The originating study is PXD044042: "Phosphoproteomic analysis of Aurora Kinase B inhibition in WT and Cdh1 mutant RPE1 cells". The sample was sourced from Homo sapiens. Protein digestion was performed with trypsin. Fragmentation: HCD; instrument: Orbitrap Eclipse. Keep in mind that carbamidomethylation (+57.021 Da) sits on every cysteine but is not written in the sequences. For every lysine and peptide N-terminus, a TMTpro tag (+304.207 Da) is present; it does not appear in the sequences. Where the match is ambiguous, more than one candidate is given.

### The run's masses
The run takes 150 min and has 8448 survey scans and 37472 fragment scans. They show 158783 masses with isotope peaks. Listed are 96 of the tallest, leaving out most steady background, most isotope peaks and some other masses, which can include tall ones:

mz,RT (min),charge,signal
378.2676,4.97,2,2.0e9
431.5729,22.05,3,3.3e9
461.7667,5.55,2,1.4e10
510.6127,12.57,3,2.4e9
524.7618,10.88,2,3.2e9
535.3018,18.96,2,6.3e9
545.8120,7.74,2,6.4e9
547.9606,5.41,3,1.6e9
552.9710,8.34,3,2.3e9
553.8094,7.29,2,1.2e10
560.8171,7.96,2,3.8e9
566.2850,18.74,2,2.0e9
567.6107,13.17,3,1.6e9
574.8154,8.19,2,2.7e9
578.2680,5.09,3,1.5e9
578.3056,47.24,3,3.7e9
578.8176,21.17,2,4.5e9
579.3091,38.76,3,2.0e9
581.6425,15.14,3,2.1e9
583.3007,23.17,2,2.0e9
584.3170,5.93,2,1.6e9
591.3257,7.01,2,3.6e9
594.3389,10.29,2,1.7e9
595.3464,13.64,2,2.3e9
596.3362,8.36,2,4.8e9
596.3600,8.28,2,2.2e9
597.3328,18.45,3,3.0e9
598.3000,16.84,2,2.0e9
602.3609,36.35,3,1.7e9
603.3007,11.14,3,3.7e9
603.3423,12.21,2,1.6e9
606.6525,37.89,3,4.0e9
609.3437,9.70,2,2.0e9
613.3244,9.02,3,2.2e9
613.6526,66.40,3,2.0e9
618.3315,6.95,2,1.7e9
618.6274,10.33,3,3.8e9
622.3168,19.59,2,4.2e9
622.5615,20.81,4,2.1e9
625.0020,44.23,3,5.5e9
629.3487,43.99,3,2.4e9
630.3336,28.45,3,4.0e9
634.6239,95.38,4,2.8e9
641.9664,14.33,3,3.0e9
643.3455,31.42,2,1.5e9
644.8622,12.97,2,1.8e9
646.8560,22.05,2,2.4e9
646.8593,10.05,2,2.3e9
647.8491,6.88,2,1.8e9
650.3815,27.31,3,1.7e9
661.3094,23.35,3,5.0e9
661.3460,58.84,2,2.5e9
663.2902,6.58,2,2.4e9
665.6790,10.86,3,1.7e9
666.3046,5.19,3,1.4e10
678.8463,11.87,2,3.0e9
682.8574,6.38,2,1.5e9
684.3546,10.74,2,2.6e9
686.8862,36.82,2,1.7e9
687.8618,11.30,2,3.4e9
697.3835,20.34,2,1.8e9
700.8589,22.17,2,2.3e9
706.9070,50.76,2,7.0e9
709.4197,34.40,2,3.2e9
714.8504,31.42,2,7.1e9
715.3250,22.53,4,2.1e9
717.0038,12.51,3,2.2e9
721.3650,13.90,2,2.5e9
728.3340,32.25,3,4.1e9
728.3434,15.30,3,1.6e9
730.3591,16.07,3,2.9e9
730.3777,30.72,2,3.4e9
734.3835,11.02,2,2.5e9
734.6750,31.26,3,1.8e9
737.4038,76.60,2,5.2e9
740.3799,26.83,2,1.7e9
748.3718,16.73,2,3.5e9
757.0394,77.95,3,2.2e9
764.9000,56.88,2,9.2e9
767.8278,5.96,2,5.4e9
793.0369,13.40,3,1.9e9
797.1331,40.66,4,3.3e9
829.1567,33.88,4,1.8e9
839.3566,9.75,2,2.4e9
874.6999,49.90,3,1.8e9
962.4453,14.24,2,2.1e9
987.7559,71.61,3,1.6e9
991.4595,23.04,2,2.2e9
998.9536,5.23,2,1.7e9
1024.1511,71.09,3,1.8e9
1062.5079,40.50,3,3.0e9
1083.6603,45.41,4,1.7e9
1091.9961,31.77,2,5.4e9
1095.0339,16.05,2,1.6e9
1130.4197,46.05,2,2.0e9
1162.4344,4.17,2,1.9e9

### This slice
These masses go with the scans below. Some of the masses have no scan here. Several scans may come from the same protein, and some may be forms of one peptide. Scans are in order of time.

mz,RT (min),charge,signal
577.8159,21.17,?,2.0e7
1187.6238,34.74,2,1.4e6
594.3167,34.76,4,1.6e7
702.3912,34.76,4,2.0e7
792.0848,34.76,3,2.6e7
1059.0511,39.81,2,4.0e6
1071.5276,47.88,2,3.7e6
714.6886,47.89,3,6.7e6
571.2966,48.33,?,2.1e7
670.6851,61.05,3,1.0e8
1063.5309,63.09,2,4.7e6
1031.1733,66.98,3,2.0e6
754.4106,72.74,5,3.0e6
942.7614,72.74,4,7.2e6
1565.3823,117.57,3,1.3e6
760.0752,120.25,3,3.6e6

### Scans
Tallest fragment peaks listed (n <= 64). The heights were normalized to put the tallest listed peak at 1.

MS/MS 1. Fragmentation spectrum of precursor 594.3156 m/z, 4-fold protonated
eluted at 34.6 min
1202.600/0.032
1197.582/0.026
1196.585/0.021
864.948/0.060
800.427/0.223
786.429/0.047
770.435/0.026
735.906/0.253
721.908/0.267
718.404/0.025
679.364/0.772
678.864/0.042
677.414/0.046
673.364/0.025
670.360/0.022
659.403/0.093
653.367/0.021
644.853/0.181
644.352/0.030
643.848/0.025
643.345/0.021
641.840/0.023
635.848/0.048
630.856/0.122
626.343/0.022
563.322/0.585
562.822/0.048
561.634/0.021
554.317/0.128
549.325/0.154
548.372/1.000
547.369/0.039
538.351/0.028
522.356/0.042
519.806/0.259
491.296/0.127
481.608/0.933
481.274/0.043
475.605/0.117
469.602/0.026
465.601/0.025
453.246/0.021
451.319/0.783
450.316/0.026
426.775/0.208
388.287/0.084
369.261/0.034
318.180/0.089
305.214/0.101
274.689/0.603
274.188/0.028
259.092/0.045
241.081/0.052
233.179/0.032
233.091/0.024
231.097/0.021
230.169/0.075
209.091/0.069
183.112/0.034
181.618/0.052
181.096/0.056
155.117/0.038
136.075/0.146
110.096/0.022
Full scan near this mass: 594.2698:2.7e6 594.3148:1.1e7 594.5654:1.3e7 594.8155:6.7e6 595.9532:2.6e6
Assignments: 451.319 is y1, 548.372 is y2, 274.689 is y2 2+, 677.414 is y3, 369.261 is b1 2+, 426.775 is b2 2+, 491.296 is b3 2+, 519.806 is b4 2+, 563.322 is b5 2+, 644.853 is b6 2+, 659.403 is y3-H2O, 554.317 is b5-H2O 2+, 635.848 is b6-H2O 2+, 679.364 is b7-H3PO4 2+, 735.906 is b8-H3PO4 2+, 800.427 is b9-H3PO4 2+, 864.948 is b10-H3PO4 2+, 231.097 is internal EE-CO, 241.081 is internal EE-H2O, 259.092 is internal EE, 136.075 is imm. Y, 305.214 is intact tag
Match: KDEGSYS[Phospho]LEEPK (prob. 70%) / KDEGS[Phospho]YSLEEPK (prob. 25%)
The site of the modification is ambiguous.
From: Syndecan-1 (SDC1, P18827)

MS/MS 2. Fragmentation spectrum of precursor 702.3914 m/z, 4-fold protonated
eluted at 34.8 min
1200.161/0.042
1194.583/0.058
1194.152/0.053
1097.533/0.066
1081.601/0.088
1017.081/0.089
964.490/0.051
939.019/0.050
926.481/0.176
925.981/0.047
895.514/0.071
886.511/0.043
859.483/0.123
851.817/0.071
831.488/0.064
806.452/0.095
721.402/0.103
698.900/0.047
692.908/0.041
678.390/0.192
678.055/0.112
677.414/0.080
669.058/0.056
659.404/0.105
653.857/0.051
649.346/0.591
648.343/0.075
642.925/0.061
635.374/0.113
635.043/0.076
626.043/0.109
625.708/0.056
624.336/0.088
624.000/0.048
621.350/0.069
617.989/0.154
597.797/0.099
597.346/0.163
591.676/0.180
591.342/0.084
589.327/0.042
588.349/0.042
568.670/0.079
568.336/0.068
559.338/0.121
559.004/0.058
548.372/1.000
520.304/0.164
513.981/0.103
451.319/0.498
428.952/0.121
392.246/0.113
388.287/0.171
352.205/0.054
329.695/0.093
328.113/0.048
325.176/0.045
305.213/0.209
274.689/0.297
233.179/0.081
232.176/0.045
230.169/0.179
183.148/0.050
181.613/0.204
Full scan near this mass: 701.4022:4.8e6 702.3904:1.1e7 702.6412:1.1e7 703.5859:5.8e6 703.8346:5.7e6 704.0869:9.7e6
Assignments: 451.319 is y1, 548.372 is y2, 274.689 is y2 2+, 677.414 is y3, 806.452 is y4, 642.925 is b3 2+, 428.952 is b3 3+, 659.404 is y3-H2O, 648.343 is y9-H3PO4 2+, 895.514 is b8-H3PO4 2+, 305.213 is intact tag
Match: KKDEGS[Phospho]YSLEEPK (prob. 60%) / KKDEGSYS[Phospho]LEEPK (prob. 35%)
The site of the modification is ambiguous.
From: Syndecan-1 (SDC1, P18827)

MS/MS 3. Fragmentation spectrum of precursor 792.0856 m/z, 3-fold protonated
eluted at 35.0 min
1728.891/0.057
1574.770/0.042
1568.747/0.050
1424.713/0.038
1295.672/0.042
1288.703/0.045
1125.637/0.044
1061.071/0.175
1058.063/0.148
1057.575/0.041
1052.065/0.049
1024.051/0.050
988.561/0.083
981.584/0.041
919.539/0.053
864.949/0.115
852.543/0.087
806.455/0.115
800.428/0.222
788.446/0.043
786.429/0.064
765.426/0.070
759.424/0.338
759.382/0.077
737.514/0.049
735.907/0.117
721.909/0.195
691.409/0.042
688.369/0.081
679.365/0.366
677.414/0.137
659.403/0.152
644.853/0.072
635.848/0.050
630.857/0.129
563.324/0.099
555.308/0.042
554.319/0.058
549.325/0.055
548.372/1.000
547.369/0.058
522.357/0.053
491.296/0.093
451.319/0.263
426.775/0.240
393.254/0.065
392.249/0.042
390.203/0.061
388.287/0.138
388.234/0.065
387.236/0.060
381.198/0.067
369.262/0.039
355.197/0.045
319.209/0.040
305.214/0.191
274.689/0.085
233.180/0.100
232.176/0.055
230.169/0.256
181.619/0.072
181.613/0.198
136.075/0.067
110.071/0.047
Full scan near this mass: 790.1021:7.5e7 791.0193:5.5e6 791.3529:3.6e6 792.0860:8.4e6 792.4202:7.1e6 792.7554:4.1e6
Assignments: 451.319 is y1, 548.372 is y2, 274.689 is y2 2+, 677.414 is y3, 806.455 is y4, 919.539 is y5, 737.514 is b1, 369.262 is b1 2+, 852.543 is b2, 426.775 is b2 2+, 981.584 is b3, 491.296 is b3 2+, 1125.637 is b5, 563.324 is b5 2+, 1288.703 is b6, 644.853 is b6 2+, 659.403 is y3-H2O, 788.446 is y4-H2O, 988.561 is y6-H3PO4, 1295.672 is y9-H3PO4, 1424.713 is y10-H3PO4, 554.319 is b5-H2O 2+, 635.848 is b6-H2O 2+, 679.365 is b7-H3PO4 2+, 735.907 is b8-H3PO4 2+, 800.428 is b9-H3PO4 2+, 1728.891 is b10-H3PO4, 864.949 is b10-H3PO4 2+, 759.424 is precursor-H3PO4 3+, 136.075 is imm. Y, 305.214 is intact tag
Match: KDEGSYS[Phospho]LEEPK (prob. 99%)
From: Syndecan-1 (SDC1, P18827)

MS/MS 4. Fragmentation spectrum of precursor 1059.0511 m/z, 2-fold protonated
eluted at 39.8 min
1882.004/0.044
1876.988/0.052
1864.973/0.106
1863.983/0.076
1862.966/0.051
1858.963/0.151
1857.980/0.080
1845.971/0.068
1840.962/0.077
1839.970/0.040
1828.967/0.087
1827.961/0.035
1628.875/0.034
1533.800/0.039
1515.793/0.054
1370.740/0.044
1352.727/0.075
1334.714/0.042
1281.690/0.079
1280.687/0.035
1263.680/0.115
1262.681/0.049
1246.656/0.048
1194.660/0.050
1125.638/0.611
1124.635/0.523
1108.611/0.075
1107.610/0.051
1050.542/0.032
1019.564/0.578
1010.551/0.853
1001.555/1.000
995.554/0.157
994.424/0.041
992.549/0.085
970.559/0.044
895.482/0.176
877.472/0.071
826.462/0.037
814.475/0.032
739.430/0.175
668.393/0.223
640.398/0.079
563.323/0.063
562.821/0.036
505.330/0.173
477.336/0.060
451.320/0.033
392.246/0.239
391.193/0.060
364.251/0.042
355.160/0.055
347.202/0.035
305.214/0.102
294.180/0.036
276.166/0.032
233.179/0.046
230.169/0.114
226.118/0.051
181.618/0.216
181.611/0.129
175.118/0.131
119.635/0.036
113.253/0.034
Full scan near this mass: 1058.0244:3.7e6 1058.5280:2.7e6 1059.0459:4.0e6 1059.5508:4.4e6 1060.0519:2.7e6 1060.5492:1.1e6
Assignments: -
Match: not identified

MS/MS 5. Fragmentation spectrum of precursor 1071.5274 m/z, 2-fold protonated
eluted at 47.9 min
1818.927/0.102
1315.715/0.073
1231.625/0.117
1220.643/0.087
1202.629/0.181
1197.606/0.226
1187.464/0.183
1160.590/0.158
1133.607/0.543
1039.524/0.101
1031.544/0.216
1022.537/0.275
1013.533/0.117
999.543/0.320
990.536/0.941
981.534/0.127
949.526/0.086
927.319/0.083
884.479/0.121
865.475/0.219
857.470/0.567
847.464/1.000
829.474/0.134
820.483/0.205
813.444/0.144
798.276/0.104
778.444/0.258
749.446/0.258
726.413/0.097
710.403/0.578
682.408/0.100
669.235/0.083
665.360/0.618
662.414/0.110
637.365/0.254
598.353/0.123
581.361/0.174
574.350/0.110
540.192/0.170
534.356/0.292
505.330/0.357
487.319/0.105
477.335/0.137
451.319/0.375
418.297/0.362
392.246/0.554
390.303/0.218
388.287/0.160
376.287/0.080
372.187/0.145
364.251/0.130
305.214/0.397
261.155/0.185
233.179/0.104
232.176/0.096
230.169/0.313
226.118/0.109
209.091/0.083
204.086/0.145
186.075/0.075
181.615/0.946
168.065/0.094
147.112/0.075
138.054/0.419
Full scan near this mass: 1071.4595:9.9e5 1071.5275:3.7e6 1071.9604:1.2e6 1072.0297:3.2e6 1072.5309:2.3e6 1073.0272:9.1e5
Assignments: 451.319 is y1, 598.353 is y2, 726.413 is y3, 813.444 is y4, 884.479 is y5, 1013.533 is y6, 1197.606 is y8, 392.246 is b1, 505.330 is b2, 665.360 is b3, 778.444 is b4, 534.356 is y2-CH4SO, 662.414 is y3-CH4SO, 749.446 is y4-CH4SO, 820.483 is y5-CH4SO, 949.526 is y6-CH4SO, 1133.607 is y8-CH4SO, 487.319 is b2-H2O, 847.464 is b5-H3PO4, 1031.544 is b7-H3PO4, 1160.590 is b8-H3PO4, 1231.625 is b9-H3PO4, 364.251 is a1, 477.335 is a2, 637.365 is a3, 1022.537 is precursor-H3PO4 2+, 1039.524 is precursor-CH4SO 2+, 305.214 is intact tag
Match: SLCLS[Phospho]PSEASQM[Oxidation]K (prob. 85%) / SLCLSPS[Phospho]EASQM[Oxidation]K (prob. 15%)
The site of the modification is ambiguous.
From: Anaphase-promoting complex subunit 1 (ANAPC1, Q9H1A4)

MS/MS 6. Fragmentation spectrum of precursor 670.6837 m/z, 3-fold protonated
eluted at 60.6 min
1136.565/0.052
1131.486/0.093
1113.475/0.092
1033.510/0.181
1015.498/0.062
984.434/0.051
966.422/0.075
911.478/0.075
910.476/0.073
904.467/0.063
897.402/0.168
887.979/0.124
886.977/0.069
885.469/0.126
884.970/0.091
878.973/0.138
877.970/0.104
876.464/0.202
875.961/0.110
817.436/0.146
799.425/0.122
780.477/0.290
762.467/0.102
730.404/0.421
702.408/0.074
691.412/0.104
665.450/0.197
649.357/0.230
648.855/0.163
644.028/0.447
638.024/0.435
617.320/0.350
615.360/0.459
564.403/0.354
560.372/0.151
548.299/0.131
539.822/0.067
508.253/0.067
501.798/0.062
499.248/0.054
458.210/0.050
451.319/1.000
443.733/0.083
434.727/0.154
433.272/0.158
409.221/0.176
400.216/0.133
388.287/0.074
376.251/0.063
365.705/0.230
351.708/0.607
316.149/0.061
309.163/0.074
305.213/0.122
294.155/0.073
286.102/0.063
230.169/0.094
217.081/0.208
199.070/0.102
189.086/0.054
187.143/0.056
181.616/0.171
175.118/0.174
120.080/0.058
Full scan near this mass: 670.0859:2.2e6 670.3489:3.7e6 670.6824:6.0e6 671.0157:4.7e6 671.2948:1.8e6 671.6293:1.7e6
Assignments: 451.319 is y1, 564.403 is y2, 665.450 is y3, 780.477 is y4, 433.272 is b1, 548.299 is b2, 1131.486 is b7, 762.467 is y4-H2O, 617.320 is b3-H3PO4, 730.404 is b4-H3PO4, 817.436 is b5-H3PO4, 897.402 is b5-H2O, 904.467 is b6-H3PO4, 984.434 is b6-H2O, 1033.510 is b7-H3PO4, 1113.475 is b7-H2O, 638.024 is precursor-H3PO4 3+, 189.086 is internal SE-CO, 199.070 is internal SE-H2O, 217.081 is internal SE, 316.149 is internal SEV, 305.213 is intact tag
Match: QDS[Phospho]LSSEVDTLK (prob. 99%)
From: Golgin subfamily A member 3 (GOLGA3, Q08378)

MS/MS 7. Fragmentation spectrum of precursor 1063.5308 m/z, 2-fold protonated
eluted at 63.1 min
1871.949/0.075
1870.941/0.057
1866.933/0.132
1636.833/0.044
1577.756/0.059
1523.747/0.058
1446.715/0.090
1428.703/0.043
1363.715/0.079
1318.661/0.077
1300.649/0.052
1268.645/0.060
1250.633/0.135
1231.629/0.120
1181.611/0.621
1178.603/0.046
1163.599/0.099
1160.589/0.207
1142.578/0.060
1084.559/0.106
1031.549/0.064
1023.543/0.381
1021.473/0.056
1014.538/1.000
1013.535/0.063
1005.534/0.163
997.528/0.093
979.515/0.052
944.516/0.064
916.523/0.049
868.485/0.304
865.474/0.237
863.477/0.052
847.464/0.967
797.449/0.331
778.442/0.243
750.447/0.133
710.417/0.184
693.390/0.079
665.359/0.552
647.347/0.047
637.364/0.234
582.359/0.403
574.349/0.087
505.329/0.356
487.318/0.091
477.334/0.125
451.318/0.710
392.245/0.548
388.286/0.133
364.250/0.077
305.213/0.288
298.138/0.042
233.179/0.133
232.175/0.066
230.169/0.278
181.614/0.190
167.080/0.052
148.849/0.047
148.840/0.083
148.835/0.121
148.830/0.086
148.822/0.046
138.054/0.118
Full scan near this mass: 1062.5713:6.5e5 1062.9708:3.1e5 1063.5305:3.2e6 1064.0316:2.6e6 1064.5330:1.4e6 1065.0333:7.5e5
Against scan 5, this peptide measures about 15.99 Da lighter. The peaks in common include that scan's b1, b2, b3, b4 and y1. Shifted by that mass: that scan's y2 to 582.359, y3 to 710.417, y4 to 797.449, y5 to 868.485, y6 to 997.528.
Assignments: 451.318 is y1, 582.359 is y2, 710.417 is y3, 797.449 is y4, 868.485 is y5, 997.528 is y6, 1084.559 is y7, 1181.611 is y8, 392.245 is b1, 505.329 is b2, 665.359 is b3, 778.442 is b4, 693.390 is y3-NH3, 979.515 is y6-H2O, 1163.599 is y8-H2O, 1250.633 is y9-H3PO4, 1363.715 is y10-H3PO4, 1523.747 is y11-H3PO4, 1636.833 is y12-H3PO4, 487.318 is b2-H2O, 647.347 is b3-H2O, 847.464 is b5-H3PO4, 944.516 is b6-H3PO4, 1031.549 is b7-H3PO4, 1160.589 is b8-H3PO4, 1231.629 is b9-H3PO4, 1318.661 is b10-H3PO4, 1446.715 is b11-H3PO4, 1577.756 is b12-H3PO4, 364.250 is a1, 477.334 is a2, 637.364 is a3, 750.447 is a4, 1014.538 is precursor-H3PO4 2+, 305.213 is intact tag
Match: SLCLS[Phospho]PSEASQMK (prob. 98%)
From: Anaphase-promoting complex subunit 1 (ANAPC1, Q9H1A4)

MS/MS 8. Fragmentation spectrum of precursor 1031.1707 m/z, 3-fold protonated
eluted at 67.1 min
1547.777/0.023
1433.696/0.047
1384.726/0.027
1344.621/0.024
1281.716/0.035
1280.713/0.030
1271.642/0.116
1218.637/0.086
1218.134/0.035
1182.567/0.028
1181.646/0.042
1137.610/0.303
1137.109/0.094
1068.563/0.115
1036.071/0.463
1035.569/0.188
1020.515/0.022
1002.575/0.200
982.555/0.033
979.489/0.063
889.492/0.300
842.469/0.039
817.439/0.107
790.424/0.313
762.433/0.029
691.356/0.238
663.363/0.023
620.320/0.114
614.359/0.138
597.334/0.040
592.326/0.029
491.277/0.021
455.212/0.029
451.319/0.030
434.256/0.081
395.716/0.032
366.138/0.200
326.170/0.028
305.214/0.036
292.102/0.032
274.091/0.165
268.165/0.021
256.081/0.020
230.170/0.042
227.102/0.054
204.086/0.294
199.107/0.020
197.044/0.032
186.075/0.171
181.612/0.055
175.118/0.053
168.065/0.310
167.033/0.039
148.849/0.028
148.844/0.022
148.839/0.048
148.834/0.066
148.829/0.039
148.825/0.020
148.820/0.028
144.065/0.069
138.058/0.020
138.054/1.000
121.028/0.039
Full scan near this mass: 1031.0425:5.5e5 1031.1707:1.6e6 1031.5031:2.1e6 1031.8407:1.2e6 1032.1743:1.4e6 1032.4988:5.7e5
Assignments: 175.118 is y1, 614.359 is y6, 842.469 is y8, 1068.563 is y10, 1181.646 is y11, 1280.713 is y12, 434.256 is b1, 491.277 is b2, 620.320 is b3, 691.356 is b4, 790.424 is b5, 889.492 is b6, 1002.575 is b7, 597.334 is y6-NH3, 592.326 is a3, 663.363 is a4, 762.433 is a5, 138.054 is ox HexNAc fragment, 144.065 is ox HexNAc fragment, 168.065 is ox HexNAc-2H2O, 186.075 is ox HexNAc-H2O, 204.086 is ox HexNAc, 274.091 is ox NeuAc-H2O, 292.102 is ox NeuAc, 366.138 is ox HexHexNAc, 1035.569 is Y0 2+, 1137.109 is Y1 2+, 199.107 is internal PE-CO, 227.102 is internal PE, 268.165 is internal PGL, 326.170 is internal PEV, 455.212 is internal PEVE, 305.214 is intact tag, 1281.716 is y12 iso1
Match: EGEAVVLPEVEPGLT[Glycan:O-HexNAc2Hex2NeuAc1]AR (prob. 90%)
From: Syndecan-1 (SDC1, P18827)

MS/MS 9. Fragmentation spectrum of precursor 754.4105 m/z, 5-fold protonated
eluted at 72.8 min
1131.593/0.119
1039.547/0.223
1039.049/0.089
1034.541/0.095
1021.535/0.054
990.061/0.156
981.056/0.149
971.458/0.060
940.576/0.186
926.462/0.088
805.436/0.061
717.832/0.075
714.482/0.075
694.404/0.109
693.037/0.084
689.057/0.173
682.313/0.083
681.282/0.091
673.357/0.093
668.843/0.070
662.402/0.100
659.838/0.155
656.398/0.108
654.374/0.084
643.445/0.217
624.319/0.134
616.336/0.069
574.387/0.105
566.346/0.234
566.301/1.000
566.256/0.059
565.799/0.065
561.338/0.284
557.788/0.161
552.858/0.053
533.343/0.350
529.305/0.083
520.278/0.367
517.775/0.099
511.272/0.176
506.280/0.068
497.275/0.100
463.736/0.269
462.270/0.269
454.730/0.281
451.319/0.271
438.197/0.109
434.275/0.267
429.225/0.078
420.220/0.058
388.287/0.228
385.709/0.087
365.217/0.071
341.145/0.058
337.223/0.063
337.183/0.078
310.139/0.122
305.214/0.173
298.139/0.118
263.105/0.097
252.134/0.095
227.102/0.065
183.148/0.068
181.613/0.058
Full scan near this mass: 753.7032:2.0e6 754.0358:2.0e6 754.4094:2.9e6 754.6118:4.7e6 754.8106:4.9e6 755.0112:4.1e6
Assignments: 451.319 is y1, 566.346 is y2, 694.404 is y3, 1034.541 is y6, 517.775 is y6 2+, 1131.593 is y7, 566.301 is y7 2+, 529.305 is b2, 616.336 is b3, 673.357 is b4, 337.183 is b4 2+, 385.709 is b5 2+, 429.225 is b6 2+, 682.313 is b10 2+, 717.832 is b11 2+, 1039.049 is b14 2+, 693.037 is b14 3+, 805.436 is y4-NH3, 557.788 is y7-NH3 2+, 420.220 is b6-H2O 2+, 926.462 is b7-H3PO4, 463.736 is b7-H3PO4 2+, 1039.547 is b8-H3PO4, 520.278 is b8-H3PO4 2+, 668.843 is b11-H3PO4 2+, 990.061 is b14-H3PO4 2+, 227.102 is internal PE, 252.134 is internal PPG, 298.139 is internal PEA, 310.139 is internal PPD, 341.145 is internal PDQ, 365.217 is internal PGPL, 438.197 is internal PPDQ, 462.270 is internal PPGPL, 561.338 is internal PPGPLV, 566.256 is internal PPDQQ, 643.445 is internal PLK, 681.282 is internal PPDQQD, 714.482 is internal APLK, 940.576 is internal PEAPLK, 305.214 is intact tag
Match: SHSGPSS[Phospho]LPEAPLKPPGPLVPPDQQDK (prob. 55%) / SHSGPS[Phospho]SLPEAPLKPPGPLVPPDQQDK (prob. 45%)
The site of the modification is ambiguous.
From: Golgin subfamily A member 3 (GOLGA3, Q08378)

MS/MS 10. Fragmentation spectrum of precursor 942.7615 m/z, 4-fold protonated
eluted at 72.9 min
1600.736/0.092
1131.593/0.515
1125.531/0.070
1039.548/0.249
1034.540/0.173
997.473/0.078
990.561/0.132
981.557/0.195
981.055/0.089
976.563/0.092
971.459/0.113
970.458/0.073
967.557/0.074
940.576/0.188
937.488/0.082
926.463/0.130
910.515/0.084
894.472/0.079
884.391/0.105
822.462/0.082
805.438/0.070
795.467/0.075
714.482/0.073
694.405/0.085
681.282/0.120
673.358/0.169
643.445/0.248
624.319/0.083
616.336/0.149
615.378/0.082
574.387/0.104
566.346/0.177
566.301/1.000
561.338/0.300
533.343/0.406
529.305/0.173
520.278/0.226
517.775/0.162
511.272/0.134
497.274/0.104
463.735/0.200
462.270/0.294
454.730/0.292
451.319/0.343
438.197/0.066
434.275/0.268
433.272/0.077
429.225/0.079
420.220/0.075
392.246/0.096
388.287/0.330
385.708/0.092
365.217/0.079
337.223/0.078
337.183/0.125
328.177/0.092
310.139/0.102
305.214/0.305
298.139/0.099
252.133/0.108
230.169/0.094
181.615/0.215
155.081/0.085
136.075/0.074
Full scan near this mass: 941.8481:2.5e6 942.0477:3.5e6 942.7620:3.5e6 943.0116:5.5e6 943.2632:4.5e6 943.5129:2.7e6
Assignments: 451.319 is y1, 566.346 is y2, 694.405 is y3, 822.462 is y4, 937.488 is y5, 1034.540 is y6, 517.775 is y6 2+, 1131.593 is y7, 566.301 is y7 2+, 392.246 is b1, 529.305 is b2, 616.336 is b3, 673.358 is b4, 337.183 is b4 2+, 385.708 is b5 2+, 805.438 is y4-NH3, 328.177 is b4-H2O 2+, 420.220 is b6-H3PO4 2+, 926.463 is b7-H3PO4, 463.735 is b7-H3PO4 2+, 1039.548 is b8-H3PO4, 520.278 is b8-H3PO4 2+, 155.081 is internal GP, 252.133 is internal PPG, 298.139 is internal PEA, 310.139 is internal PPD, 365.217 is internal PGPL, 438.197 is internal PPDQ, 462.270 is internal PPGPL, 561.338 is internal PPGPLV, 643.445 is internal PLK, 681.282 is internal PPDQQD, 714.482 is internal APLK, 940.576 is internal PEAPLK, 305.214 is intact tag
Match: SHSGPS[Phospho]SLPEAPLKPPGPLVPPDQQDK (prob. 50%) / SHSGPSS[Phospho]LPEAPLKPPGPLVPPDQQDK (prob. 50%)
The site of the modification is ambiguous.
From: Golgin subfamily A member 3 (GOLGA3, Q08378)

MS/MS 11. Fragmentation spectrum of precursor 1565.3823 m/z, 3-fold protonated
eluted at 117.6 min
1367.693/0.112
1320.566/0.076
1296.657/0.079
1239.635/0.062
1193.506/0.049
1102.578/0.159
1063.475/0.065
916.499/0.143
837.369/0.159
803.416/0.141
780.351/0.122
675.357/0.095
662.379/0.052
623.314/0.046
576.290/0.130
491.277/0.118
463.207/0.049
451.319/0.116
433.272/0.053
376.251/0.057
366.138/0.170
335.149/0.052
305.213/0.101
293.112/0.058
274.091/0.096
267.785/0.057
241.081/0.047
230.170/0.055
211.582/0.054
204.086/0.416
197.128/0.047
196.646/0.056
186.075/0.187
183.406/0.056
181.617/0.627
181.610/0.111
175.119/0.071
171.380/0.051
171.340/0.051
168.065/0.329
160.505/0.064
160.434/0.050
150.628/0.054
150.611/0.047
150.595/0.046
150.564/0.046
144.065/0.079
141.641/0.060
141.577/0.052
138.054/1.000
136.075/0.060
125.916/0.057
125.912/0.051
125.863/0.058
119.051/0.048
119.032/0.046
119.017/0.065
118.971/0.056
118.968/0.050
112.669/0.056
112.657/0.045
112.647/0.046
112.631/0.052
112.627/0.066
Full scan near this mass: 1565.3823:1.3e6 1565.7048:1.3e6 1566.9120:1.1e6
Assignments: 175.119 is y1, 335.149 is y2, 463.207 is y3, 576.290 is y4, 675.357 is y5, 803.416 is y6, 916.499 is y7, 1102.578 is y8, 1239.635 is y9, 1296.657 is y10, 1367.693 is y11, 376.251 is b1, 491.277 is b2, 780.351 is b4, 837.369 is b5, 1063.475 is b7, 1320.566 is b9, 623.314 is a3, 136.075 is imm. Y, 305.213 is intact tag
Match: ADCEGPEEQQGAEEEEDGAASQGGLYEAIAGHWIQVLQCR via the M+2 peak (prob. 90%)
From: Prolyl 3-hydroxylase 3 (P3H3, Q8IVL6)

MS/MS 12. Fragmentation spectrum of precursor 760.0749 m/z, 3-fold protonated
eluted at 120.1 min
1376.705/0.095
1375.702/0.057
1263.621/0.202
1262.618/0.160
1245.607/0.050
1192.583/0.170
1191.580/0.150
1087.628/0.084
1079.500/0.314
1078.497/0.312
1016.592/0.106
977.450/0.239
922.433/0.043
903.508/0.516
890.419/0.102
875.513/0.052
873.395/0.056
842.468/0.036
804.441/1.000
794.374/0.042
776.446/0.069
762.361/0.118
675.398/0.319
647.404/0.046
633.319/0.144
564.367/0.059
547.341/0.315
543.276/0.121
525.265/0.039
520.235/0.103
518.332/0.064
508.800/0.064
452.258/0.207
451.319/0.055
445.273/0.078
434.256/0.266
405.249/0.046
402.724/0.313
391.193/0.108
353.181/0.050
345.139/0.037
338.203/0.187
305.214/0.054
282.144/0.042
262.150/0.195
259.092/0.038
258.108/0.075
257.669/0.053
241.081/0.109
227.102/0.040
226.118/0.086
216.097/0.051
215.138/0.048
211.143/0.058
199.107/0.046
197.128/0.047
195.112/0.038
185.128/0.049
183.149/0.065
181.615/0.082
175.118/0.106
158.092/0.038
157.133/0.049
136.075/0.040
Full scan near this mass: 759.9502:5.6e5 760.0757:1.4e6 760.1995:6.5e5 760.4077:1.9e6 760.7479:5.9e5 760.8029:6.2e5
Assignments: 175.118 is y1, 262.150 is y2, 391.193 is y3, 520.235 is y4, 633.319 is y5, 762.361 is y6, 890.419 is y7, 977.450 is y8, 1078.497 is y9, 1191.580 is y10, 1262.618 is y11, 1375.702 is y12, 434.256 is b1, 547.341 is b2, 675.398 is b3, 804.441 is b4, 903.508 is b5, 1016.592 is b6, 1087.628 is b7, 158.092 is y1-NH3, 873.395 is y7-NH3, 647.404 is a3, 776.446 is a4, 875.513 is a5, 157.133 is internal IA-CO, 185.128 is internal IA, 197.128 is internal LT-H2O, 215.138 is internal LT, 216.097 is internal SQ, 241.081 is internal EE-H2O, 258.108 is internal QE, 259.092 is internal EE, 345.139 is internal SQE, 305.214 is intact tag, 1079.500 is y9 iso1, 1192.583 is y10 iso1, 1263.621 is y11 iso1, 1376.705 is y12 iso1
Match: ELQEVIALTSQELEESR (prob. 99%)
From: Golgin subfamily A member 3 (GOLGA3, Q08378)

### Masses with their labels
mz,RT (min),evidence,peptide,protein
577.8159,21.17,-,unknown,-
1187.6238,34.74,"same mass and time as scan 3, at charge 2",KDEGSYS[Phospho]LEEPK,SDC1
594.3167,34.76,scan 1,KDEGSYS[Phospho]LEEPK (site uncertain),SDC1
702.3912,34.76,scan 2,KKDEGS[Phospho]YSLEEPK (site uncertain),SDC1
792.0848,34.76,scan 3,KDEGSYS[Phospho]LEEPK,SDC1
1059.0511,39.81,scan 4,unknown,-
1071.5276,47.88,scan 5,SLCLS[Phospho]PSEASQM[Oxidation]K (site uncertain),ANAPC1
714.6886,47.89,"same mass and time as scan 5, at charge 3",SLCLS[Phospho]PSEASQM[Oxidation]K (site uncertain),ANAPC1
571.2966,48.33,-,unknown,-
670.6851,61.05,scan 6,QDS[Phospho]LSSEVDTLK,GOLGA3
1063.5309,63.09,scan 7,SLCLS[Phospho]PSEASQMK,ANAPC1
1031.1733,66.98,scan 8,EGEAVVLPEVEPGLT[Glycan:O-HexNAc2Hex2NeuAc1]AR,SDC1
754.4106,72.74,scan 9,SHSGPSS[Phospho]LPEAPLKPPGPLVPPDQQDK (site uncertain),GOLGA3
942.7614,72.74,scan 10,SHSGPS[Phospho]SLPEAPLKPPGPLVPPDQQDK (site uncertain),GOLGA3
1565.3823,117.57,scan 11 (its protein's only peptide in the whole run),ADCEGPEEQQGAEEEEDGAASQGGLYEAIAGHWIQVLQCR via the M+2 peak,P3H3 (rests on one peptide)
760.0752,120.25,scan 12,ELQEVIALTSQELEESR,GOLGA3

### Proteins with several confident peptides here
- Scans 1, 2, 3 and 8: 3 peptides of Syndecan-1 (SDC1, P18827). These scans cover residues 101-117 and 280-292 of its 310 residues.
- Scans 6, 9, 10 and 12: 3 peptides of Golgin subfamily A member 3 (GOLGA3, Q08378). These scans cover residues 16-42, 463-474 and 1064-1080 of its 1498 residues.